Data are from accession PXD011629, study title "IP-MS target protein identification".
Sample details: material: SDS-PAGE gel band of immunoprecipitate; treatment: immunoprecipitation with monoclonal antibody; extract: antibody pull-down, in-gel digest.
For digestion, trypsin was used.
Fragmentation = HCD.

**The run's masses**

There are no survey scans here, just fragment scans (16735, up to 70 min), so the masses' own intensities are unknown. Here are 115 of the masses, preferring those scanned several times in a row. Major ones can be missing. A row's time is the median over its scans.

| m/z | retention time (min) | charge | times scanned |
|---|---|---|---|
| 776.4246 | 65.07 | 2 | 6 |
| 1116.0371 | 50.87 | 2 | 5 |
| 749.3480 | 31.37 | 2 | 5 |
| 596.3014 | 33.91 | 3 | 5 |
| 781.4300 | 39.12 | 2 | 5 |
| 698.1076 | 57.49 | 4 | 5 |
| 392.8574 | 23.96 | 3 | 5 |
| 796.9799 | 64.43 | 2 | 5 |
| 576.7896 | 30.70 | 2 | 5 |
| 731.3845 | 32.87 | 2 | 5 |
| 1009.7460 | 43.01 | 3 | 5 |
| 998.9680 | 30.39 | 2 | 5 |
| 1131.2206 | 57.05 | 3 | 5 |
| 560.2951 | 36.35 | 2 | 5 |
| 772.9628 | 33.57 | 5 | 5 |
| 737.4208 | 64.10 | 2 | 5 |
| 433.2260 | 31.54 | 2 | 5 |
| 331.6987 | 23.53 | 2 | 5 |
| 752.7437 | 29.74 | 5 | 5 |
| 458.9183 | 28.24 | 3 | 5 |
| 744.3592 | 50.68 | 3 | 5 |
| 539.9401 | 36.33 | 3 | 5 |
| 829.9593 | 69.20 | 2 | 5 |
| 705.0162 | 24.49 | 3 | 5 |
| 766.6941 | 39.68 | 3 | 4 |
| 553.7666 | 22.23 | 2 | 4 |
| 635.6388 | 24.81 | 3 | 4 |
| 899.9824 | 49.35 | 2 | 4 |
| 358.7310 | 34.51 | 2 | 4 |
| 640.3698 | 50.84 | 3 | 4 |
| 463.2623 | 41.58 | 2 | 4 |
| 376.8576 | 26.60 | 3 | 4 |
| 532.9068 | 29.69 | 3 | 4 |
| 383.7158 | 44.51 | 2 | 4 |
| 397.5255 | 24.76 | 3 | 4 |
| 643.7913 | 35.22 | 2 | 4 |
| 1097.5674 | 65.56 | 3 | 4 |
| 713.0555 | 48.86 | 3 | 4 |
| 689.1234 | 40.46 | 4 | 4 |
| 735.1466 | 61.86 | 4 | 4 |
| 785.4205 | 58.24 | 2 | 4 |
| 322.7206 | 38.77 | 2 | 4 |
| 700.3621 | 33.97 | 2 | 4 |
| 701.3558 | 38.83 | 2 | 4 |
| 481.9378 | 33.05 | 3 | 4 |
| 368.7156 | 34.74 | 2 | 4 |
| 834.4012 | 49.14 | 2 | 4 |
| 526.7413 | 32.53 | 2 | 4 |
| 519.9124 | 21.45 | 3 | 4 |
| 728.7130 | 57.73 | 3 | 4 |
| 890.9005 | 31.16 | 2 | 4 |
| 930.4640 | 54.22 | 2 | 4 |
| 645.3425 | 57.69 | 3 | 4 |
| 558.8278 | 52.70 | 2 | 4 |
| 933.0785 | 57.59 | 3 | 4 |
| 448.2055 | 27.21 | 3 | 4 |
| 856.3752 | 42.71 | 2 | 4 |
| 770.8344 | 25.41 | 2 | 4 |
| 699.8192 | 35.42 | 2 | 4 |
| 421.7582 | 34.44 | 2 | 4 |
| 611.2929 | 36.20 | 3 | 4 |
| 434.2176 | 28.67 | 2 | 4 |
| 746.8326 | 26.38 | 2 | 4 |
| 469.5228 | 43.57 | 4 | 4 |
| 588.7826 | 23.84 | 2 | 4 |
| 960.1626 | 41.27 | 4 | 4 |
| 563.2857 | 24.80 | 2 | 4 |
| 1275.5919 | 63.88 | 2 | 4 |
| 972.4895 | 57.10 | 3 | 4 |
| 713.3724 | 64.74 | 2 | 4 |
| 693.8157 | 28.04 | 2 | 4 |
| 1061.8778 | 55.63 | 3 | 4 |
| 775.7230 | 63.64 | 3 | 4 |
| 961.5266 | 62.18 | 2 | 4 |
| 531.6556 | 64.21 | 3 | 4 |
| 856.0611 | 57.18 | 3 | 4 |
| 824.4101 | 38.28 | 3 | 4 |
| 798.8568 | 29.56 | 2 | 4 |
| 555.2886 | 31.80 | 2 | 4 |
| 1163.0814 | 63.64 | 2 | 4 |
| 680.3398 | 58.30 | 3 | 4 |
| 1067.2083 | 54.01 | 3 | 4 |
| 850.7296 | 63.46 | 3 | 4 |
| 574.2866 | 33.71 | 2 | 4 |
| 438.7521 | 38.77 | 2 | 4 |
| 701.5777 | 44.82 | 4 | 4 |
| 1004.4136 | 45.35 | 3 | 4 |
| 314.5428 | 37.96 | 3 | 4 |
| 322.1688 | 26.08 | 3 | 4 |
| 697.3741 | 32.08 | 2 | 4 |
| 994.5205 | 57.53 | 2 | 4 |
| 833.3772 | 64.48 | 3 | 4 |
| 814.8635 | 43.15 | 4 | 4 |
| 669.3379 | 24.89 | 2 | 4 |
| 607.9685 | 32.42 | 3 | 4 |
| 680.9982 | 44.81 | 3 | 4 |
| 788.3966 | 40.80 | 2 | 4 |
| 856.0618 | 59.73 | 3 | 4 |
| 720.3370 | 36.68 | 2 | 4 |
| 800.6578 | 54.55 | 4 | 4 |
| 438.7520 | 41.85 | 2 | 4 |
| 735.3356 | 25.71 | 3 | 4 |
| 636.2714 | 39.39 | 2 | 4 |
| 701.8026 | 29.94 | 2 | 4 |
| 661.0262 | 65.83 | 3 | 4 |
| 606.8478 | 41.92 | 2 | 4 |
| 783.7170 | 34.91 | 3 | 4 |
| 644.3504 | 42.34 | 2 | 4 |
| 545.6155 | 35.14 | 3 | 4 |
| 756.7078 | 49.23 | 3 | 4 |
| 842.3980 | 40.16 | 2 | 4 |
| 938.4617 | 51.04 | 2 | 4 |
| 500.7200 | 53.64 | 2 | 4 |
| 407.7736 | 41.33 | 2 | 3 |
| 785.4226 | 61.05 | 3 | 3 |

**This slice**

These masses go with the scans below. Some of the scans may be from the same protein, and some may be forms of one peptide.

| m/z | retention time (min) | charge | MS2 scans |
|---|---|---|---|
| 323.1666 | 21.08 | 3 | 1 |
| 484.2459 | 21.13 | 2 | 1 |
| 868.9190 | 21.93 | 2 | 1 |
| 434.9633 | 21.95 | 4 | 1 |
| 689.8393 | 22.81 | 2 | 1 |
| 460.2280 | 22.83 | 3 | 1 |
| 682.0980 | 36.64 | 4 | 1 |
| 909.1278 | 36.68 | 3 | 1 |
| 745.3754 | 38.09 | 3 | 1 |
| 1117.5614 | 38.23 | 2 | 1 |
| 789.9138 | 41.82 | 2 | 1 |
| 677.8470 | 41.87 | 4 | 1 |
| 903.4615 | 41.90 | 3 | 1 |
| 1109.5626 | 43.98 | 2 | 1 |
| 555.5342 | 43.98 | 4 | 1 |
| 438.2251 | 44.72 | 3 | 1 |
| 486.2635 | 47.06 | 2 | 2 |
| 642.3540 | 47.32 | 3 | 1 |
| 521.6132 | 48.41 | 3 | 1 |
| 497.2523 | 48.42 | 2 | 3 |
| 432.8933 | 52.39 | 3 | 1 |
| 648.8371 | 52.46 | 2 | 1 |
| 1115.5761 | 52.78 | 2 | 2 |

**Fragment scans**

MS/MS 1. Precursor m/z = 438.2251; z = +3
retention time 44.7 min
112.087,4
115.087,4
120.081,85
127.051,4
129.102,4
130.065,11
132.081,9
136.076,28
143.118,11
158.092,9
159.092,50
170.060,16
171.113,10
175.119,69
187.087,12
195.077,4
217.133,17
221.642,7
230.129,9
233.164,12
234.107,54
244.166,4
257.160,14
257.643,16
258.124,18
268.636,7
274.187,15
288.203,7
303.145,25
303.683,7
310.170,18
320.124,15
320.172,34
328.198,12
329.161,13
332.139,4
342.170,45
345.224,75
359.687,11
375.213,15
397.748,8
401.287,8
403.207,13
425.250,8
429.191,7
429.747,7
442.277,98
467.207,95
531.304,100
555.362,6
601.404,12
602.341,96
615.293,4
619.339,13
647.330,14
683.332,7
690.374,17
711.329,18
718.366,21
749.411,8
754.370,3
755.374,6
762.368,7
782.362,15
Fragment annotation: 112.087: imm. R-17 | 120.081: imm. F | 136.076: imm. Y | 143.118: int AV-28 | 158.092: y1-17 | 159.092: imm. W | 171.113: int AV | 175.119: y1 | 230.129: int AW-28 | 234.107: b3^2 | 257.160: y2-17 | 257.643: y4-17^2 | 258.124: int AW | 274.187: y2 | 303.145: b2-17 | 320.172: b2 | 328.198: y3-17 | 329.161: int AWA | 345.224: y3 | 403.207: b3-64 | 467.207: b3 | 531.304: y4 | 602.341: y5 | 647.330: b5-64 | 683.332: a5 | 711.329: b5 | 718.366: b6-64 | 749.411: y6 | 754.370: a6 | 782.362: b6
Candidate sequences:
  YRM(+15.99)PFAWAVR (confidence 99%)

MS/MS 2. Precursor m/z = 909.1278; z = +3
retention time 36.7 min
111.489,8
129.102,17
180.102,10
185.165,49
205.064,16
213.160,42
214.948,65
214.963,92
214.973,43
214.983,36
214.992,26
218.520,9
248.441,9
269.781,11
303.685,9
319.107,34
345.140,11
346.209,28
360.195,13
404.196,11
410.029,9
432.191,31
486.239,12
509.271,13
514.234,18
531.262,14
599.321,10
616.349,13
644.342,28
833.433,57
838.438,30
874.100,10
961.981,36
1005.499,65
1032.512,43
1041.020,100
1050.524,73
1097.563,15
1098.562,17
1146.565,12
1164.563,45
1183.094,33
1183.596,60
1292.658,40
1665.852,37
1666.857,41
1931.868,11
Fragment annotation: 129.102: y1-18 | 185.165: a2 | 205.064: int M(+15.99)G | 213.160: b2 | 319.107: int M(+15.99)GN | 345.140: int SGAE | 346.209: y3 | 360.195: b3 | 432.191: int LM(+15.99)GN | 509.271: y4 | 514.234: b5-17 | 531.262: b5 | 616.349: a6 | 644.342: b6 | 833.433: y14^2 | 838.438: y7 | 961.981: y17^2 | 1005.499: y18^2 | 1032.512: y9-18 | 1041.020: y19^2 | 1050.524: y9 | 1097.563: y20^2 | 1146.565: y10-18 | 1164.563: y10 | 1183.094: y22^2 | 1183.596: y22^2 isotope | 1292.658: y11 | 1665.852: y14 | 1666.857: y14 isotope
Candidate sequences:
  VLM(+15.99)GNIASGAEPYIKNPDSNKYAQK at M+1 (confidence 99%)

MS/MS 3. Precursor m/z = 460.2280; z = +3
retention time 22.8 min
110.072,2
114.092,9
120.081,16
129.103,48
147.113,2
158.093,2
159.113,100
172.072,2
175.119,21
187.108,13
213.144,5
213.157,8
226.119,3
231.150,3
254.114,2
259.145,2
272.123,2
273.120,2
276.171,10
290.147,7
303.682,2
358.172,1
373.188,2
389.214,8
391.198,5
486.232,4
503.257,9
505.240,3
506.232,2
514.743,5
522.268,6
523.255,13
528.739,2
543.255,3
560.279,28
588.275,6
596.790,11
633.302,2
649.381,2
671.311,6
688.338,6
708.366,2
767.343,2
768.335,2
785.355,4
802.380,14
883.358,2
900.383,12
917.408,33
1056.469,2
Fragment annotation: 120.081: imm. F | 158.093: y1-17 | 159.113: a2 | 172.072: int GN | 175.119: y1 | 187.108: b2 | 273.120: y2-17 | 276.171: int FK | 290.147: y2 | 358.172: int KDN | 389.214: y3 | 391.198: int FKD | 486.232: y4-17 | 503.257: y4 | 505.240: int FKDN | 514.743: y9-17^2 | 523.255: y9^2 | 543.255: y5-17 | 560.279: y5 | 588.275: y10-17^2 | 596.790: y10^2 | 671.311: y6-17 | 688.338: y6 | 785.355: y7-17 | 802.380: y7 | 900.383: y8-17 | 917.408: y8
Candidate sequences:
  SVFKDNQGNVDR (confidence 99%)

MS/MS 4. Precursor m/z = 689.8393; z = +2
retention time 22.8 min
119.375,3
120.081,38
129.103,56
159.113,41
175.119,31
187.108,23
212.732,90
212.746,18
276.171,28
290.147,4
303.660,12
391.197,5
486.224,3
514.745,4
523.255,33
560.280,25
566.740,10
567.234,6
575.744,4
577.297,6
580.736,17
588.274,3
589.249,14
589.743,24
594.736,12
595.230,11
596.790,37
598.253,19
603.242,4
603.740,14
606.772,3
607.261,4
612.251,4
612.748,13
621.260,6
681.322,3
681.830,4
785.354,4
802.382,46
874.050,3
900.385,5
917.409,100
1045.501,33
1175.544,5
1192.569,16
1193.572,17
Same neutral mass as scan 3, in a different charge state and at about the same time. Shared peaks include scan 3's b2, y1, y2, y5, y7, y8, y9^2 and y10^2.
Fragment annotation: 120.081: imm. F | 159.113: a2 | 175.119: y1 | 187.108: b2 | 276.171: int FK | 290.147: y2 | 391.197: int FKD | 514.745: y9-17^2 | 523.255: y9^2 | 560.280: y5 | 577.297: b5 | 588.274: y10-17^2 | 596.790: y10^2 | 681.322: precursor-17^2 | 681.830: precursor-17^2 isotope | 785.354: y7-17 | 802.382: y7 | 900.385: y8-17 | 917.409: y8 | 1045.501: y9 | 1175.544: y10-17 | 1192.569: y10 | 1193.572: y10 isotope
Candidate sequences:
  SVFKDNQGNVDR (confidence 99%)

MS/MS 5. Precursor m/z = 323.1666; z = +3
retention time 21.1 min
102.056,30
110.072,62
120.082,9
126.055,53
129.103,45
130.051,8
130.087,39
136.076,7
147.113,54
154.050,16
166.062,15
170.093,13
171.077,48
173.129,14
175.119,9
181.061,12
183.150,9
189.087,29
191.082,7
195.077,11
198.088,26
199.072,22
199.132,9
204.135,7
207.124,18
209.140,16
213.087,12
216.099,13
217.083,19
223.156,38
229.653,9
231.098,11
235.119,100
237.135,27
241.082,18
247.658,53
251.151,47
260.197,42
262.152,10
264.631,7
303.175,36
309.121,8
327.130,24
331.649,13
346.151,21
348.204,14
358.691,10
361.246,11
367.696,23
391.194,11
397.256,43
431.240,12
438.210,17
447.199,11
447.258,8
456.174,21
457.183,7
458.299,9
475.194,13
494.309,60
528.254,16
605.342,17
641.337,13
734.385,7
Fragment annotation: 102.056: imm. E | 110.072: imm. H | 129.103: y1-18 | 130.087: y1-17 | 147.113: y1 | 198.088: b2-18 | 199.072: b2-17 | 199.132: y3^2 | 216.099: b2 | 247.658: y4^2 | 260.197: y2 | 303.175: y5-18^2 | 327.130: b3-18 | 348.204: int PHI | 367.696: y6-18^2 | 397.256: y3 | 456.174: b4-18 | 494.309: y4 | 605.342: y5-18 | 734.385: y6-18
Candidate sequences:
  QSEEPHIK (confidence 99%)

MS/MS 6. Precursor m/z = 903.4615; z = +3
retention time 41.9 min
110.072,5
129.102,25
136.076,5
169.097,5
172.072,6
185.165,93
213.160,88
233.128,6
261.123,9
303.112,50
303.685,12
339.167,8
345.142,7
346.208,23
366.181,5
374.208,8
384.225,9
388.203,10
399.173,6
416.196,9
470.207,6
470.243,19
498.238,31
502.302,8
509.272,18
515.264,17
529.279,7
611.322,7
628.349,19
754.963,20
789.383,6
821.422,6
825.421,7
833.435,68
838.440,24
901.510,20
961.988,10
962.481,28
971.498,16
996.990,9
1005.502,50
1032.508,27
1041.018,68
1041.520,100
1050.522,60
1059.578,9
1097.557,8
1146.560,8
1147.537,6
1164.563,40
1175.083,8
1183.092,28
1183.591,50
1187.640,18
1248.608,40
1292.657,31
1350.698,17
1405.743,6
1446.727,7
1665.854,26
Fragment annotation: 129.102: y1-18 | 136.076: imm. Y | 172.072: int GN | 185.165: a2 | 213.160: b2 | 233.128: int PY-28 | 261.123: int PY | 303.112: int MGN | 345.142: int SGAE | 346.208: y3 | 374.208: int PYI | 416.196: int LMGN | 498.238: b5-17 | 502.302: int PYIK | 509.272: y4 | 515.264: b5 | 611.322: b6-17 | 628.349: b6 | 821.422: y7-17 | 825.421: b9-18 | 833.435: y14^2 | 838.440: y7 | 961.988: y17^2 | 996.990: y18-17^2 | 1005.502: y18^2 | 1032.508: y9-18 | 1041.018: y19^2 | 1041.520: y19^2 isotope | 1050.522: y9 | 1097.557: y20^2 | 1146.560: y10-18 | 1147.537: y10-17 | 1164.563: y10 | 1183.092: y22^2 | 1183.591: y22^2 isotope | 1248.608: y23^2 | 1292.657: y11 | 1405.743: y12 | 1665.854: y14
Candidate sequences:
  VLMGNIASGAEPYIKNPDSNKYAQK (confidence 99%)

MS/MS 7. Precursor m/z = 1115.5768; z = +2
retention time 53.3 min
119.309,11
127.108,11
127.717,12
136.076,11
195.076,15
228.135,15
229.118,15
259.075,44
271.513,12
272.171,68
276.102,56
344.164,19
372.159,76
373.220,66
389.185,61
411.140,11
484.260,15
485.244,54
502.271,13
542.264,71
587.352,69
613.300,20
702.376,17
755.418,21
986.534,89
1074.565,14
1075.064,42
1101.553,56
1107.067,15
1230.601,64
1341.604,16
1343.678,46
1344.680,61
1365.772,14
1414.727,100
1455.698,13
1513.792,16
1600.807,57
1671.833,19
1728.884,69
Fragment annotation: 228.135: int NI | 229.118: int ID | 259.075: b2-17 | 272.171: y2 | 276.102: b2 | 372.159: b3-17 | 373.220: y3 | 389.185: b3 | 484.260: b4-18 | 485.244: b4-17 | 502.271: b4 | 542.264: b5-17 | 587.352: y5 | 613.300: b6-17 | 702.376: y6 | 986.534: y9 | 1101.553: y10 | 1107.067: precursor-17^2 | 1230.601: y11 | 1343.678: y12 | 1344.680: y12 isotope | 1414.727: y13 | 1513.792: y14 | 1600.807: y15 | 1671.833: y16 | 1728.884: y17
Candidate sequences:
  QM(+15.99)LLGASVALEN(+0.98)GNIDTITPR (confidence 99%)

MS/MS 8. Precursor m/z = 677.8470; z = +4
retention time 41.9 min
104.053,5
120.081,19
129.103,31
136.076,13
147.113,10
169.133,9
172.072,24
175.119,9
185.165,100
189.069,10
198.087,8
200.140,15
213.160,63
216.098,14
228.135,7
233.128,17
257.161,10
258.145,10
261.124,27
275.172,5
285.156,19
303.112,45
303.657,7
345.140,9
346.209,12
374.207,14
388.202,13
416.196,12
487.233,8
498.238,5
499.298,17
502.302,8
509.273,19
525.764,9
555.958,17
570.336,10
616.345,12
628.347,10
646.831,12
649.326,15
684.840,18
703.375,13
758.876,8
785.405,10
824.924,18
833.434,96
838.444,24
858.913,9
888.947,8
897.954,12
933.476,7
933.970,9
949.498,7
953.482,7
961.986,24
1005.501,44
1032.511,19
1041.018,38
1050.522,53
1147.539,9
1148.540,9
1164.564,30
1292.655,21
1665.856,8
The same neutral mass as scan 6, in a different charge state and at about the same time. The peaks in common include scan 6's y9, y10, y11, y14, y14^2, y17^2, y18^2 and y19^2.
Fragment annotation: 104.053: imm. M | 129.103: y1-18 | 136.076: imm. Y | 147.113: y1 | 172.072: int GN | 185.165: a2 | 189.069: int MG | 198.087: int ASG-18 | 200.140: int NI-28 | 213.160: b2 | 216.098: int ASG | 228.135: int NI | 233.128: int PY-28 | 257.161: y2-18 | 258.145: y2-17 | 261.124: int PY | 275.172: y2 | 285.156: int GNI | 303.112: int MGN | 345.140: int SGAE | 346.209: y3 | 374.207: int PYI | 416.196: int LMGN | 498.238: b5-17 | 502.302: int PYIK | 509.273: y4 | 525.764: y9^2 | 555.958: y14^3 | 616.345: int PYIKN | 628.347: b6 | 646.831: y11^2 | 703.375: y12^2 | 824.924: y14-17^2 | 833.434: y14^2 | 838.444: y7 | 888.947: y15-18^2 | 897.954: y15^2 | 933.476: y16^2 | 933.970: y16^2 isotope | 961.986: y17^2 | 1005.501: y18^2 | 1032.511: y9-18 | 1041.018: y19^2 | 1050.522: y9 | 1147.539: y10-17 | 1148.540: y10-17 isotope | 1164.564: y10 | 1292.655: y11 | 1665.856: y14
Candidate sequences:
  VLMGNIASGAEPYIKNPDSNKYAQK (confidence 99%)

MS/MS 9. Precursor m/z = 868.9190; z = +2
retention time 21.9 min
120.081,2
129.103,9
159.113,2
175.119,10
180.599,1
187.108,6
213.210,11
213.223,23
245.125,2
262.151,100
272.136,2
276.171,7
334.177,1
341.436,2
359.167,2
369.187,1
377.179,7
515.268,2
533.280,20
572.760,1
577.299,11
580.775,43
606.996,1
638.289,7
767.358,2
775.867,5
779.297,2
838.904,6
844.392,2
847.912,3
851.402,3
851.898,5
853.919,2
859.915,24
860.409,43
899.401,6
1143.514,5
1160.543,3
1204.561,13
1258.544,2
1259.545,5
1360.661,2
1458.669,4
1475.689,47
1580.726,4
Against scan 4, this peptide measures about 358.16 Da heavier. The peaks in common include that scan's b2, b5 and y1. Shifted by that mass, divided by the ion's charge: that scan's y7 to 1160.543 (y10 here), y10^2 to 775.867 (y13^2 here).
Fragment annotation: 120.081: imm. F | 159.113: a2 | 175.119: y1 | 187.108: b2 | 245.125: y2-17 | 262.151: y2 | 272.136: int DR | 276.171: int FK | 334.177: b3 | 359.167: y3-18 | 377.179: y3 | 515.268: y4-18 | 533.280: y4 | 577.299: b5 | 580.775: y10^2 | 638.289: y11^2 | 767.358: y13-17^2 | 775.867: y13^2 | 844.392: y7-17 | 859.915: precursor-18^2 | 860.409: precursor-17^2 | 1143.514: y10-17 | 1160.543: y10 | 1204.561: b11 | 1258.544: y11-17 | 1360.661: b12 | 1458.669: b13-17 | 1475.689: b13
Candidate sequences:
  SVFKDNQGNVDRDSR (confidence 99%)

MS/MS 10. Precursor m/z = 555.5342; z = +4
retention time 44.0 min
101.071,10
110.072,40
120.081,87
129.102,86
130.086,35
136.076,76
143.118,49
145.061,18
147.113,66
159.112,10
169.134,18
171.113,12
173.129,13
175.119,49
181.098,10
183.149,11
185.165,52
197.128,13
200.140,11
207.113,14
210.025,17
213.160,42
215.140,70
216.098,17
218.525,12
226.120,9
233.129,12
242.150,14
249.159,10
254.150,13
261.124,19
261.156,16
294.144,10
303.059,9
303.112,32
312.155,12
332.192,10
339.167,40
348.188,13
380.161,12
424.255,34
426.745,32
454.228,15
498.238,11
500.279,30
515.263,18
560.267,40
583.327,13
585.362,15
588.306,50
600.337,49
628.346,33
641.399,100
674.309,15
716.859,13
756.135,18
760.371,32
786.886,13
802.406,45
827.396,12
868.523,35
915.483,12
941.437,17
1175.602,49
Fragment annotation: 129.102: y1-18 | 130.086: y1-17 | 136.076: imm. Y | 147.113: y1 | 185.165: a2 | 213.160: b2 | 216.098: int ASG | 261.156: y2 | 303.112: int MGN | 348.188: y3 | 498.238: b5-17 | 515.263: b5 | 560.267: y5 | 588.306: y10^2 | 628.346: b6 | 674.309: y6 | 716.859: y13^2 | 760.371: y14^2 | 786.886: y15-18^2 | 802.406: y7 | 915.483: y8 | 1175.602: y10
Candidate sequences:
  VLMGNIASGAEPYIKNPDSNK at M+1 (confidence 99%)

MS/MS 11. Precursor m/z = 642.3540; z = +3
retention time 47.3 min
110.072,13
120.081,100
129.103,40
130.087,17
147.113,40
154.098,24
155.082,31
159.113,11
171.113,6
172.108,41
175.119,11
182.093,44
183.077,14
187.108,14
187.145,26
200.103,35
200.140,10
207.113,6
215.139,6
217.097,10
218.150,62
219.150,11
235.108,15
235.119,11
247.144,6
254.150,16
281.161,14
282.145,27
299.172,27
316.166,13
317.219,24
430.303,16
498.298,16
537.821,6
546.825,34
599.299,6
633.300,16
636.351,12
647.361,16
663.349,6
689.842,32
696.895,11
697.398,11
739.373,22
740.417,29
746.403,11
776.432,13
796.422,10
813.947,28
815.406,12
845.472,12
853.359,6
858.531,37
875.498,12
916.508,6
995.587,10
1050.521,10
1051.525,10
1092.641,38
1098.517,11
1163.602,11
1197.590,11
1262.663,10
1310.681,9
Fragment annotation: 110.072: imm. H | 120.081: imm. F | 129.103: y1-18 | 130.087: y1-17 | 147.113: y1 | 159.113: y3^2 | 171.113: int AV | 172.108: a2 | 182.093: b2-18 | 183.077: b2-17 | 187.108: int SV | 200.103: b2 | 200.140: y2-18 | 207.113: int FS-28 | 217.097: int FS-18 | 218.150: y2 | 219.150: int VF-28 | 235.108: int FS | 235.119: int PH | 247.144: int VF | 281.161: b3-18 | 282.145: b3-17 | 299.172: b3 | 317.219: y3 | 430.303: y4 | 498.298: y9^2 | 537.821: y10-18^2 | 546.825: y10^2 | 633.300: b12-18^2 | 636.351: precursor-18^3 | 647.361: y12^2 | 663.349: int PHSEIV | 689.842: b13-18^2 | 696.895: y13^2 | 697.398: y13^2 isotope | 739.373: b14-18^2 | 740.417: y14^2 | 813.947: y15^2 | 815.406: b8-18 | 858.531: y8 | 995.587: y9 | 1092.641: y10
Candidate sequences:
  QAVFSVSNPHSEIVLVAK (confidence 99%)

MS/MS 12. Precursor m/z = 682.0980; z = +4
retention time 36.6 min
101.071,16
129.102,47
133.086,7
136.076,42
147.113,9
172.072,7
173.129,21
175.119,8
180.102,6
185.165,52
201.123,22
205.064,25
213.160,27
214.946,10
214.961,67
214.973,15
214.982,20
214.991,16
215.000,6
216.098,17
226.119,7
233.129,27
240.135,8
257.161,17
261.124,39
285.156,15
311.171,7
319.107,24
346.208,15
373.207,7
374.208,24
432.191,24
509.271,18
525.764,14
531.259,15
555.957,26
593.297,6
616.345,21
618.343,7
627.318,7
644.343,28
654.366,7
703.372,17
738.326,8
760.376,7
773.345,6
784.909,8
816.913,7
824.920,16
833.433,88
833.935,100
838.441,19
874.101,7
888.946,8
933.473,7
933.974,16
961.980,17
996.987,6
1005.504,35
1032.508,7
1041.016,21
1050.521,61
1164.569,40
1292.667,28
Fragment annotation: 101.071: imm. Q | 129.102: y1-18 | 136.076: imm. Y | 147.113: y1 | 172.072: int GN | 185.165: a2 | 205.064: int M(+15.99)G | 213.160: b2 | 216.098: int ASG | 233.129: int PY-28 | 257.161: y2-18 | 261.124: int PY | 285.156: int GNI | 319.107: int M(+15.99)GN | 346.208: y3 | 374.208: int PYI | 432.191: int LM(+15.99)GN | 509.271: y4 | 525.764: y9^2 | 531.259: b5 | 555.957: y14^3 | 616.345: a6 | 627.318: b6-17 | 644.343: b6 | 703.372: y12^2 | 784.909: y13^2 | 824.920: y14-17^2 | 833.433: y14^2 | 833.935: y14^2 isotope | 838.441: y7 | 888.946: y15-18^2 | 933.473: y16^2 | 933.974: y16^2 isotope | 961.980: y17^2 | 996.987: y18-17^2 | 1005.504: y18^2 | 1032.508: y9-18 | 1041.016: y19^2 | 1050.521: y9 | 1164.569: y10 | 1292.667: y11
Candidate sequences:
  VLM(+15.99)GNIASGAEPYIKNPDSNKYAQK at M+1 (confidence 99%)

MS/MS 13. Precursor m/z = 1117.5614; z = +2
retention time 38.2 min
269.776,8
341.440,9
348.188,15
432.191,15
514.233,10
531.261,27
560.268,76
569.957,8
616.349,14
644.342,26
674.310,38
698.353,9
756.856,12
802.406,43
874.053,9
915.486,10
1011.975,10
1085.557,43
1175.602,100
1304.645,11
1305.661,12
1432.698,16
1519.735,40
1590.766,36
Fragment annotation: 348.188: y3 | 432.191: int LM(+15.99)GN | 514.233: b5-17 | 531.261: b5 | 560.268: y5 | 616.349: a6 | 644.342: b6 | 674.310: y6 | 698.353: b7-17 | 802.406: b8 | 915.486: y8 | 1085.557: precursor-64^2 | 1175.602: y10 | 1304.645: y11 | 1432.698: b14 | 1519.735: y14 | 1590.766: y15
Candidate sequences:
  VLM(+15.99)GNIASGAEPYIKNPDSNK (confidence 99%)

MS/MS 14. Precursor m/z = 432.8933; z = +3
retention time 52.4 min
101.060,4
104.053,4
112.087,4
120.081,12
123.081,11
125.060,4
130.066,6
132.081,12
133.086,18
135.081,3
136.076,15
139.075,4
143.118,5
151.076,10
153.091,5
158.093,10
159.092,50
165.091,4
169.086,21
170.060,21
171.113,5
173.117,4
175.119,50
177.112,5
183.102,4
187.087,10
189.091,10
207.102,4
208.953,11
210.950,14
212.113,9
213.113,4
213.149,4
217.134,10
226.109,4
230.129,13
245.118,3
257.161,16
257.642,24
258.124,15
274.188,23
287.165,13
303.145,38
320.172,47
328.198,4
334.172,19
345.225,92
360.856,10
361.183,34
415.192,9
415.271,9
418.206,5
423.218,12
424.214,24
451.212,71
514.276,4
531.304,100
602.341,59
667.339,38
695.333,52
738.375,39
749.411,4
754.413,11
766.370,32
Against scan 1, this peptide measures about 16.00 Da lighter. Shared peaks include that scan's b2, y1, y2, y3, y4, y5 and y6. Moved by the same mass, divided by the ion's charge: scan 1's b3 to 451.212, b3^2 to 226.109, b5 to 695.333, b6 to 766.370.
Fragment annotation: 104.053: imm. M | 112.087: imm. R-17 | 120.081: imm. F | 136.076: imm. Y | 143.118: int AV-28 | 158.093: y1-17 | 159.092: imm. W | 171.113: int AV | 173.117: y3^2 | 175.119: y1 | 226.109: b3^2 | 230.129: int AW-28 | 257.161: y2-17 | 257.642: y4-17^2 | 258.124: int AW | 274.188: y2 | 303.145: b2-17 | 320.172: b2 | 328.198: y3-17 | 345.225: y3 | 423.218: a3 | 451.212: b3 | 514.276: y4-17 | 531.304: y4 | 602.341: y5 | 667.339: a5 | 695.333: b5 | 738.375: a6 | 749.411: y6 | 766.370: b6
Candidate sequences:
  YRMPFAWAVR (confidence 99%)

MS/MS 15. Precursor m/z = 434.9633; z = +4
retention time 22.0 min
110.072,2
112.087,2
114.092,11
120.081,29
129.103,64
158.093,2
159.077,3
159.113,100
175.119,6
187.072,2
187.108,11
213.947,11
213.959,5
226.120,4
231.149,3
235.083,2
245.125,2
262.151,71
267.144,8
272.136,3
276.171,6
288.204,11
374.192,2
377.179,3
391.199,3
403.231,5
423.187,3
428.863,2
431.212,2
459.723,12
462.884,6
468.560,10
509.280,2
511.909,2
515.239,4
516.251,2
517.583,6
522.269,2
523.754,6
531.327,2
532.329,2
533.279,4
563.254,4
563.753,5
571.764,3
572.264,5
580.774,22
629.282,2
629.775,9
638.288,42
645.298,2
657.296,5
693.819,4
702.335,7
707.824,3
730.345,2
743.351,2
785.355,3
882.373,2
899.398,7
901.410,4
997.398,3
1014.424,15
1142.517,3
Same neutral mass as scan 9, at another charge and at about the same time. Recurring here: scan 9's b2, y1, y2, y3, y4, y10^2 and y11^2.
Fragment annotation: 112.087: imm. R-17 | 120.081: imm. F | 158.093: y1-17 | 159.113: a2 | 175.119: y1 | 187.108: b2 | 245.125: y2-17 | 262.151: y2 | 267.144: y4^2 | 272.136: int DR | 276.171: int FK | 374.192: y6^2 | 377.179: y3 | 391.199: int FKD | 431.212: y7^2 | 459.723: y8^2 | 468.560: y12^3 | 515.239: y9-17^2 | 516.251: y4-17 | 517.583: y13^3 | 523.754: y9^2 | 533.279: y4 | 571.764: y10-18^2 | 572.264: y10-17^2 | 580.774: y10^2 | 629.282: y11-18^2 | 629.775: y11-17^2 | 638.288: y11^2 | 693.819: y12-17^2 | 702.335: y12^2 | 730.345: y6-17 | 901.410: y8-17
Candidate sequences:
  SVFKDNQGNVDRDSR (confidence 99%)

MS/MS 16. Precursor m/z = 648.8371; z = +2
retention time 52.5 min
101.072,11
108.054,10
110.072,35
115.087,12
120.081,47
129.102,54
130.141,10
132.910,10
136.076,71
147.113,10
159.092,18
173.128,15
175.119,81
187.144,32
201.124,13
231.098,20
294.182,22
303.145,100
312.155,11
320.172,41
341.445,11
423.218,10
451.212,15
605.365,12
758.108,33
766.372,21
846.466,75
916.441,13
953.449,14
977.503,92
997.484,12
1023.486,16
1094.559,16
Same neutral mass as scan 14, in a different charge state and at about the same time. The peaks in common include scan 14's b2, b3, b6 and y1.
Fragment annotation: 120.081: imm. F | 136.076: imm. Y | 159.092: imm. W | 175.119: y1 | 303.145: b2-17 | 320.172: b2 | 423.218: a3 | 451.212: b3 | 766.372: b6 | 846.466: y7 | 977.503: y8 | 1023.486: b8
Candidate sequences:
  YRMPFAWAVR (confidence 99%)

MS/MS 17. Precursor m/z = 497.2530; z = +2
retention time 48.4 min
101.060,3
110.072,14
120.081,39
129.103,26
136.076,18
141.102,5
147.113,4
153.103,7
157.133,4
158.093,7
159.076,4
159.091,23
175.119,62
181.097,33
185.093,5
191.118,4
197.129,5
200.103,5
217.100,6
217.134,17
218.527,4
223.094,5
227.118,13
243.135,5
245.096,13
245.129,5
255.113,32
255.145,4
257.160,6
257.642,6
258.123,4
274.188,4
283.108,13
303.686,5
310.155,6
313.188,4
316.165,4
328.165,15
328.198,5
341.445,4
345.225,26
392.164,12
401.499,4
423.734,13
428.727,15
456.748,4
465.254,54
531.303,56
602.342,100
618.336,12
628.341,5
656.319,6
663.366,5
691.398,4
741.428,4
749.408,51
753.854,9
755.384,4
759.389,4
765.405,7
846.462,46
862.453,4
Relative to scan 1, the neutral mass is about 319.16 Da lighter. Shared peaks include scan 1's y1, y2, y3, y4, y5 and y6. Shifted by that mass: that scan's b5 to 392.164 (b3 here).
Fragment annotation: 120.081: imm. F | 158.093: y1-17 | 159.091: imm. W | 175.119: y1 | 181.097: b2-64 | 217.100: a2 | 217.134: int PF-28 | 245.096: b2 | 245.129: int PF | 257.160: y2-17 | 257.642: y4-17^2 | 258.123: int AW | 274.188: y2 | 316.165: int PFA | 328.165: b3-64 | 328.198: y3-17 | 345.225: y3 | 392.164: b3 | 423.734: y7^2 | 465.254: precursor-64^2 | 531.303: y4 | 602.342: y5 | 656.319: b6-64 | 749.408: y6 | 755.384: b7-64 | 846.462: y7
Candidate sequences:
  M(+15.99)PFAWAVR (confidence 99%)

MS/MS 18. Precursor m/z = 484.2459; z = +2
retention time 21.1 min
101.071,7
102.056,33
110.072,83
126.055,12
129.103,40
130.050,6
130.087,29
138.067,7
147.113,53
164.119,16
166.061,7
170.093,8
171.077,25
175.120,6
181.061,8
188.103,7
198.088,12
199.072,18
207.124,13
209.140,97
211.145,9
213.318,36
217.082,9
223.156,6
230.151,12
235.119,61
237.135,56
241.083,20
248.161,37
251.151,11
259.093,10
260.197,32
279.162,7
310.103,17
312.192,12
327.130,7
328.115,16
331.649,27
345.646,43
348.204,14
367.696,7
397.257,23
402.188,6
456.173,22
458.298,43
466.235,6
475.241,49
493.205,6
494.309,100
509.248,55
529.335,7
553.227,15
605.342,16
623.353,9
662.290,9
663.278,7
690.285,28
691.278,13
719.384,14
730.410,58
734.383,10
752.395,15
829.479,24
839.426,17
Same neutral mass as scan 5, in a different charge state and at about the same time. Shared peaks include scan 5's y1, y2, y3 and y4.
Fragment annotation: 101.071: a1 | 102.056: imm. E | 110.072: imm. H | 129.103: y1-18 | 130.087: y1-17 | 147.113: y1 | 188.103: a2 | 198.088: b2-18 | 199.072: b2-17 | 207.124: int PH-28 | 217.082: int SE | 223.156: int HI-28 | 235.119: int PH | 241.083: int EE-18 | 251.151: int HI | 259.093: int EE | 260.197: y2 | 327.130: b3-18 | 328.115: b3-17 | 345.646: b6-18^2 | 348.204: int PHI | 367.696: y6-18^2 | 397.257: y3 | 402.188: b7-18^2 | 456.173: b4-18 | 475.241: precursor-18^2 | 493.205: int EEPH | 494.309: y4 | 553.227: b5-18 | 605.342: y5-18 | 623.353: y5 | 690.285: b6-18 | 734.383: y6-18 | 752.395: y6 | 839.426: y7
Candidate sequences:
  QSEEPHIK (confidence 99%)

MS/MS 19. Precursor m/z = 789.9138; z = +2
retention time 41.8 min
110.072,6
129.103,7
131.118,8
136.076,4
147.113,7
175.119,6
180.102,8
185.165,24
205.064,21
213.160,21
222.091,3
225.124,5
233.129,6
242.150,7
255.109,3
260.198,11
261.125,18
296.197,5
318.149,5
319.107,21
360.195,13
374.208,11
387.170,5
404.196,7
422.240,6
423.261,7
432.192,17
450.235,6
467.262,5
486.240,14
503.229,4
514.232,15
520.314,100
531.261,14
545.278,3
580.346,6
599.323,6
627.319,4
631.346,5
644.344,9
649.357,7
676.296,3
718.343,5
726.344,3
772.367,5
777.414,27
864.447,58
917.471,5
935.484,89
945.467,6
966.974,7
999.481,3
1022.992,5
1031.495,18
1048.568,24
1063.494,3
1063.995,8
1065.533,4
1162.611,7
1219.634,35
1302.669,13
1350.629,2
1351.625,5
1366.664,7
Against scan 13, this peptide measures about 655.30 Da lighter. Recurring here: scan 13's b5 and b6. Moved by the same mass: that scan's y8 to 260.198 (y2 here), y10 to 520.314 (y4 here), y11 to 649.357 (y5 here), y14 to 864.447 (y8 here), y15 to 935.484 (y9 here).
Fragment annotation: 129.103: y1-18 | 136.076: imm. Y | 147.113: y1 | 185.165: a2 | 205.064: int M(+15.99)G | 213.160: b2 | 260.198: y2 | 261.125: int LM(+15.99) | 296.197: b3-64 | 318.149: int LM(+15.99)G | 319.107: int M(+15.99)GN | 360.195: b3 | 374.208: int PYI | 423.261: y3 | 432.192: int LM(+15.99)GN | 467.262: b5-64 | 514.232: b5-17 | 520.314: y4 | 531.261: b5 | 580.346: b6-64 | 627.319: b6-17 | 631.346: y5-18 | 644.344: b6 | 649.357: y5 | 777.414: y7 | 864.447: y8 | 917.471: y9-18 | 935.484: y9 | 1048.568: y10 | 1162.611: y11 | 1219.634: y12 | 1302.669: y13-64 | 1366.664: y13
Candidate sequences:
  VLM(+15.99)GNIASGAEPYIK (confidence 99%)

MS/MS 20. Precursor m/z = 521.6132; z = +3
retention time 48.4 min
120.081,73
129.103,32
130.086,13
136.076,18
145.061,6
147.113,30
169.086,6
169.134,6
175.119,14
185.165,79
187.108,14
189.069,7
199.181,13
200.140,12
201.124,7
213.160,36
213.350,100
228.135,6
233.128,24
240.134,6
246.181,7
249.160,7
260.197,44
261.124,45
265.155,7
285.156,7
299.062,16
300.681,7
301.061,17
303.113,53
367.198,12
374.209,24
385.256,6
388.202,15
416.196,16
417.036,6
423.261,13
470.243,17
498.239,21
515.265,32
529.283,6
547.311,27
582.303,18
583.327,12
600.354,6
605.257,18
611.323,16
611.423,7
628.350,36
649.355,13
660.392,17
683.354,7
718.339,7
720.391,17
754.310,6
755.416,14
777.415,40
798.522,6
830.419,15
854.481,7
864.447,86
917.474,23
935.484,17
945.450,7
Against scan 19, the neutral mass is about 16.00 Da lighter. The peaks in common include that scan's b2, y1, y2, y3, y5, y7, y8 and y9. Moved by the same mass: that scan's b5 to 515.265, b6 to 628.350.
Fragment annotation: 129.103: y1-18 | 130.086: y1-17 | 136.076: imm. Y | 145.061: int SG | 147.113: y1 | 185.165: a2 | 189.069: int MG | 200.140: int NI-28 | 213.160: b2 | 228.135: int NI | 233.128: int PY-28 | 260.197: y2 | 261.124: int PY | 285.156: int GNI | 303.113: int MGN | 374.209: int PYI | 416.196: int LMGN | 423.261: y3 | 498.239: b5-17 | 515.265: b5 | 600.354: a6 | 611.323: b6-17 | 628.350: b6 | 649.355: y5 | 720.391: y6 | 777.415: y7 | 864.447: y8 | 917.474: y9-18 | 935.484: y9
Candidate sequences:
  VLMGNIASGAEPYIK (confidence 99%)

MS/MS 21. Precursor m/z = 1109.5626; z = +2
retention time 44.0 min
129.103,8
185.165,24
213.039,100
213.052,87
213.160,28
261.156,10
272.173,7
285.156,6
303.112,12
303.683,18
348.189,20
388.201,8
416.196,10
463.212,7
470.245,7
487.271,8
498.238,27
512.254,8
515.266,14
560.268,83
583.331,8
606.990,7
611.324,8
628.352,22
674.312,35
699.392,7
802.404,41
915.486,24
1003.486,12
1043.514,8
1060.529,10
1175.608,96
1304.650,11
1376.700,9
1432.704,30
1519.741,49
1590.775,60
Against scan 13, this peptide measures about 16.00 Da lighter. Recurring here: scan 13's y3, y5, y6, y8, y10, y11, y14 and y15. Moved by the same mass: that scan's b5 to 515.266, b6 to 628.352.
Fragment annotation: 129.103: y1-18 | 185.165: a2 | 213.160: b2 | 261.156: y2 | 285.156: int GNI | 303.112: int MGN | 348.189: y3 | 416.196: int LMGN | 463.212: y4 | 487.271: a5 | 498.238: b5-17 | 515.266: b5 | 560.268: y5 | 611.324: b6-17 | 628.352: b6 | 674.312: y6 | 699.392: b7 | 802.404: y7 | 915.486: y8 | 1003.486: y19^2 | 1043.514: b11 | 1175.608: y10 | 1304.650: y11 | 1432.704: y13 | 1519.741: y14 | 1590.775: y15
Candidate sequences:
  VLMGNIASGAEPYIKNPDSNK (confidence 99%)

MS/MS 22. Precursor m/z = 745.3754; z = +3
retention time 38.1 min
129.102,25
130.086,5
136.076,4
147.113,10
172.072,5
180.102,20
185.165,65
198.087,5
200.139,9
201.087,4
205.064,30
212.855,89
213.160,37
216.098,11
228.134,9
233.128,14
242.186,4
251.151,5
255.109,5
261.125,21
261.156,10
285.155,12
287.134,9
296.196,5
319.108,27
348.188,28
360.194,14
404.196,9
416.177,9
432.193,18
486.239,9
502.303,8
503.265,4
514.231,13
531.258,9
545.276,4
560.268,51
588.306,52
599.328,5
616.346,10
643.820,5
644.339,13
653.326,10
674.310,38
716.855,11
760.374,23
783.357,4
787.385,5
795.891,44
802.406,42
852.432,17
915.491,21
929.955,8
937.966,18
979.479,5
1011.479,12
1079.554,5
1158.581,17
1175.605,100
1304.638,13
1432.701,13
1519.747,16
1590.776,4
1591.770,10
Same neutral mass as scan 13, at another charge and at about the same time. Shared peaks include scan 13's y3, y5, y6, y8, y10, y11, y14 and y15.
Fragment annotation: 129.102: y1-18 | 130.086: y1-17 | 136.076: imm. Y | 147.113: y1 | 172.072: int GN | 185.165: a2 | 198.087: int ASG-18 | 200.139: int NI-28 | 201.087: int AE | 205.064: int M(+15.99)G | 213.160: b2 | 216.098: int ASG | 228.134: int NI | 242.186: int IK | 261.125: int LM(+15.99) | 261.156: y2 | 285.155: int GNI | 287.134: int ASGA | 296.196: b3-64 | 319.108: int M(+15.99)GN | 348.188: y3 | 360.194: b3 | 432.193: int LM(+15.99)GN | 502.303: int PYIK | 503.265: a5 | 514.231: b5-17 | 531.258: b5 | 560.268: y5 | 588.306: y10^2 | 616.346: a6 | 643.820: y11-18^2 | 644.339: b6 | 674.310: y6 | 716.855: y13^2 | 760.374: y14^2 | 787.385: y15-17^2 | 795.891: y15^2 | 802.406: b8 | 852.432: y16^2 | 915.491: y8 | 937.966: y18^2 | 979.479: y19-64^2 | 1011.479: y19^2 | 1158.581: y10-17 | 1175.605: y10 | 1304.638: y11 | 1432.701: b14 | 1519.747: y14 | 1590.776: y15
Candidate sequences:
  VLM(+15.99)GNIASGAEPYIKNPDSNK (confidence 99%)

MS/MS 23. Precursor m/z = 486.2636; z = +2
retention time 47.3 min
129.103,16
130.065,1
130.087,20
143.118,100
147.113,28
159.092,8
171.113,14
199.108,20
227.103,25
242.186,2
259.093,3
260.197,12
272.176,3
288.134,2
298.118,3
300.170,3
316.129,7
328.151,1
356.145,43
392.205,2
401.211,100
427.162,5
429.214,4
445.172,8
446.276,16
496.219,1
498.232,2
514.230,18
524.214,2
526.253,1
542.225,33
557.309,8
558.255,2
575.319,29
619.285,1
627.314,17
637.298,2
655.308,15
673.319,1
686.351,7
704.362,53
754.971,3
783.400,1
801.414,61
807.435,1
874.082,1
Fragment annotation: 129.103: y1-18 | 130.087: y1-17 | 143.118: a2 | 147.113: y1 | 159.092: imm. W | 171.113: b2 | 199.108: int PE-28 | 227.103: int PE | 242.186: y2-18 | 259.093: int EE | 260.197: y2 | 272.176: int WL-28 | 288.134: int EW-28 | 298.118: int EW-18 | 300.170: int WL | 316.129: int EW | 356.145: int PEE | 392.205: y6-18^2 | 401.211: y6^2 | 427.162: int EEW-18 | 429.214: int EWL | 445.172: int EEW | 446.276: y3 | 526.253: b5 | 542.225: int PEEW | 557.309: y4-18 | 558.255: int EEWL | 575.319: y4 | 655.308: int PEEWL | 686.351: y5-18 | 704.362: y5 | 783.400: y6-18 | 801.414: y6
Candidate sequences:
  GLPEEWLK (confidence 99%)

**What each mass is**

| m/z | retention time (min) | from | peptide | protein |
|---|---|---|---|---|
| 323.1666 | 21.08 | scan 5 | QSEEPHIK | DOCK10 |
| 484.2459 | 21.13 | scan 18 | QSEEPHIK | DOCK10 |
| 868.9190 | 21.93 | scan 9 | SVFKDNQGNVDRDSR | DOCK10 |
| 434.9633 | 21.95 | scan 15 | SVFKDNQGNVDRDSR | DOCK10 |
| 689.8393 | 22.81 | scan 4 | SVFKDNQGNVDR | DOCK10 |
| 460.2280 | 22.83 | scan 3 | SVFKDNQGNVDR | DOCK10 |
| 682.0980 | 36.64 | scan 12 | VLM(+15.99)GNIASGAEPYIKNPDSNKYAQK at M+1 | DOCK10 |
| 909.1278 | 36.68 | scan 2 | VLM(+15.99)GNIASGAEPYIKNPDSNKYAQK at M+1 | DOCK10 |
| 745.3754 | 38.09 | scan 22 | VLM(+15.99)GNIASGAEPYIKNPDSNK | DOCK10 |
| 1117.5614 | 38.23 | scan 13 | VLM(+15.99)GNIASGAEPYIKNPDSNK | DOCK10 |
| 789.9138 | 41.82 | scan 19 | VLM(+15.99)GNIASGAEPYIK | DOCK10 |
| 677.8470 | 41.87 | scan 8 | VLMGNIASGAEPYIKNPDSNKYAQK | DOCK10 |
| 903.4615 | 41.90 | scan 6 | VLMGNIASGAEPYIKNPDSNKYAQK | DOCK10 |
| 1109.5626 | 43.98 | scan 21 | VLMGNIASGAEPYIKNPDSNK | DOCK10 |
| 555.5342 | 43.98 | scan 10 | VLMGNIASGAEPYIKNPDSNK at M+1 | DOCK10 |
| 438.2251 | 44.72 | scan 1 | YRM(+15.99)PFAWAVR | DOCK10 |
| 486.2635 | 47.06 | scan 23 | GLPEEWLK | DOCK10 |
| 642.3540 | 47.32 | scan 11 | QAVFSVSNPHSEIVLVAK | DOCK10 |
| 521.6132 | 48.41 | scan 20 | VLMGNIASGAEPYIK | DOCK10 |
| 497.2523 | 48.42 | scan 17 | M(+15.99)PFAWAVR | DOCK10 |
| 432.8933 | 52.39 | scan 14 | YRMPFAWAVR | DOCK10 |
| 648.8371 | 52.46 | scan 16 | YRMPFAWAVR | DOCK10 |
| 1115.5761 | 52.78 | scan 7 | QM(+15.99)LLGASVALEN(+0.98)GNIDTITPR | DOCK10 |

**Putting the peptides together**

- Scans 1, 2, 3, 4, 5, 6, 7, 8, 9, 10, 11, 12, 13, 14, 15, 16, 17, 18, 19, 20, 21, 22 and 23: 11 peptides of Dedicator of cytokinesis protein 10 (DOCK10, Q96BY6, Homo sapiens). These scans cover residues 453-489, 493-510, 514-538 and 553-577 of its 2186 residues.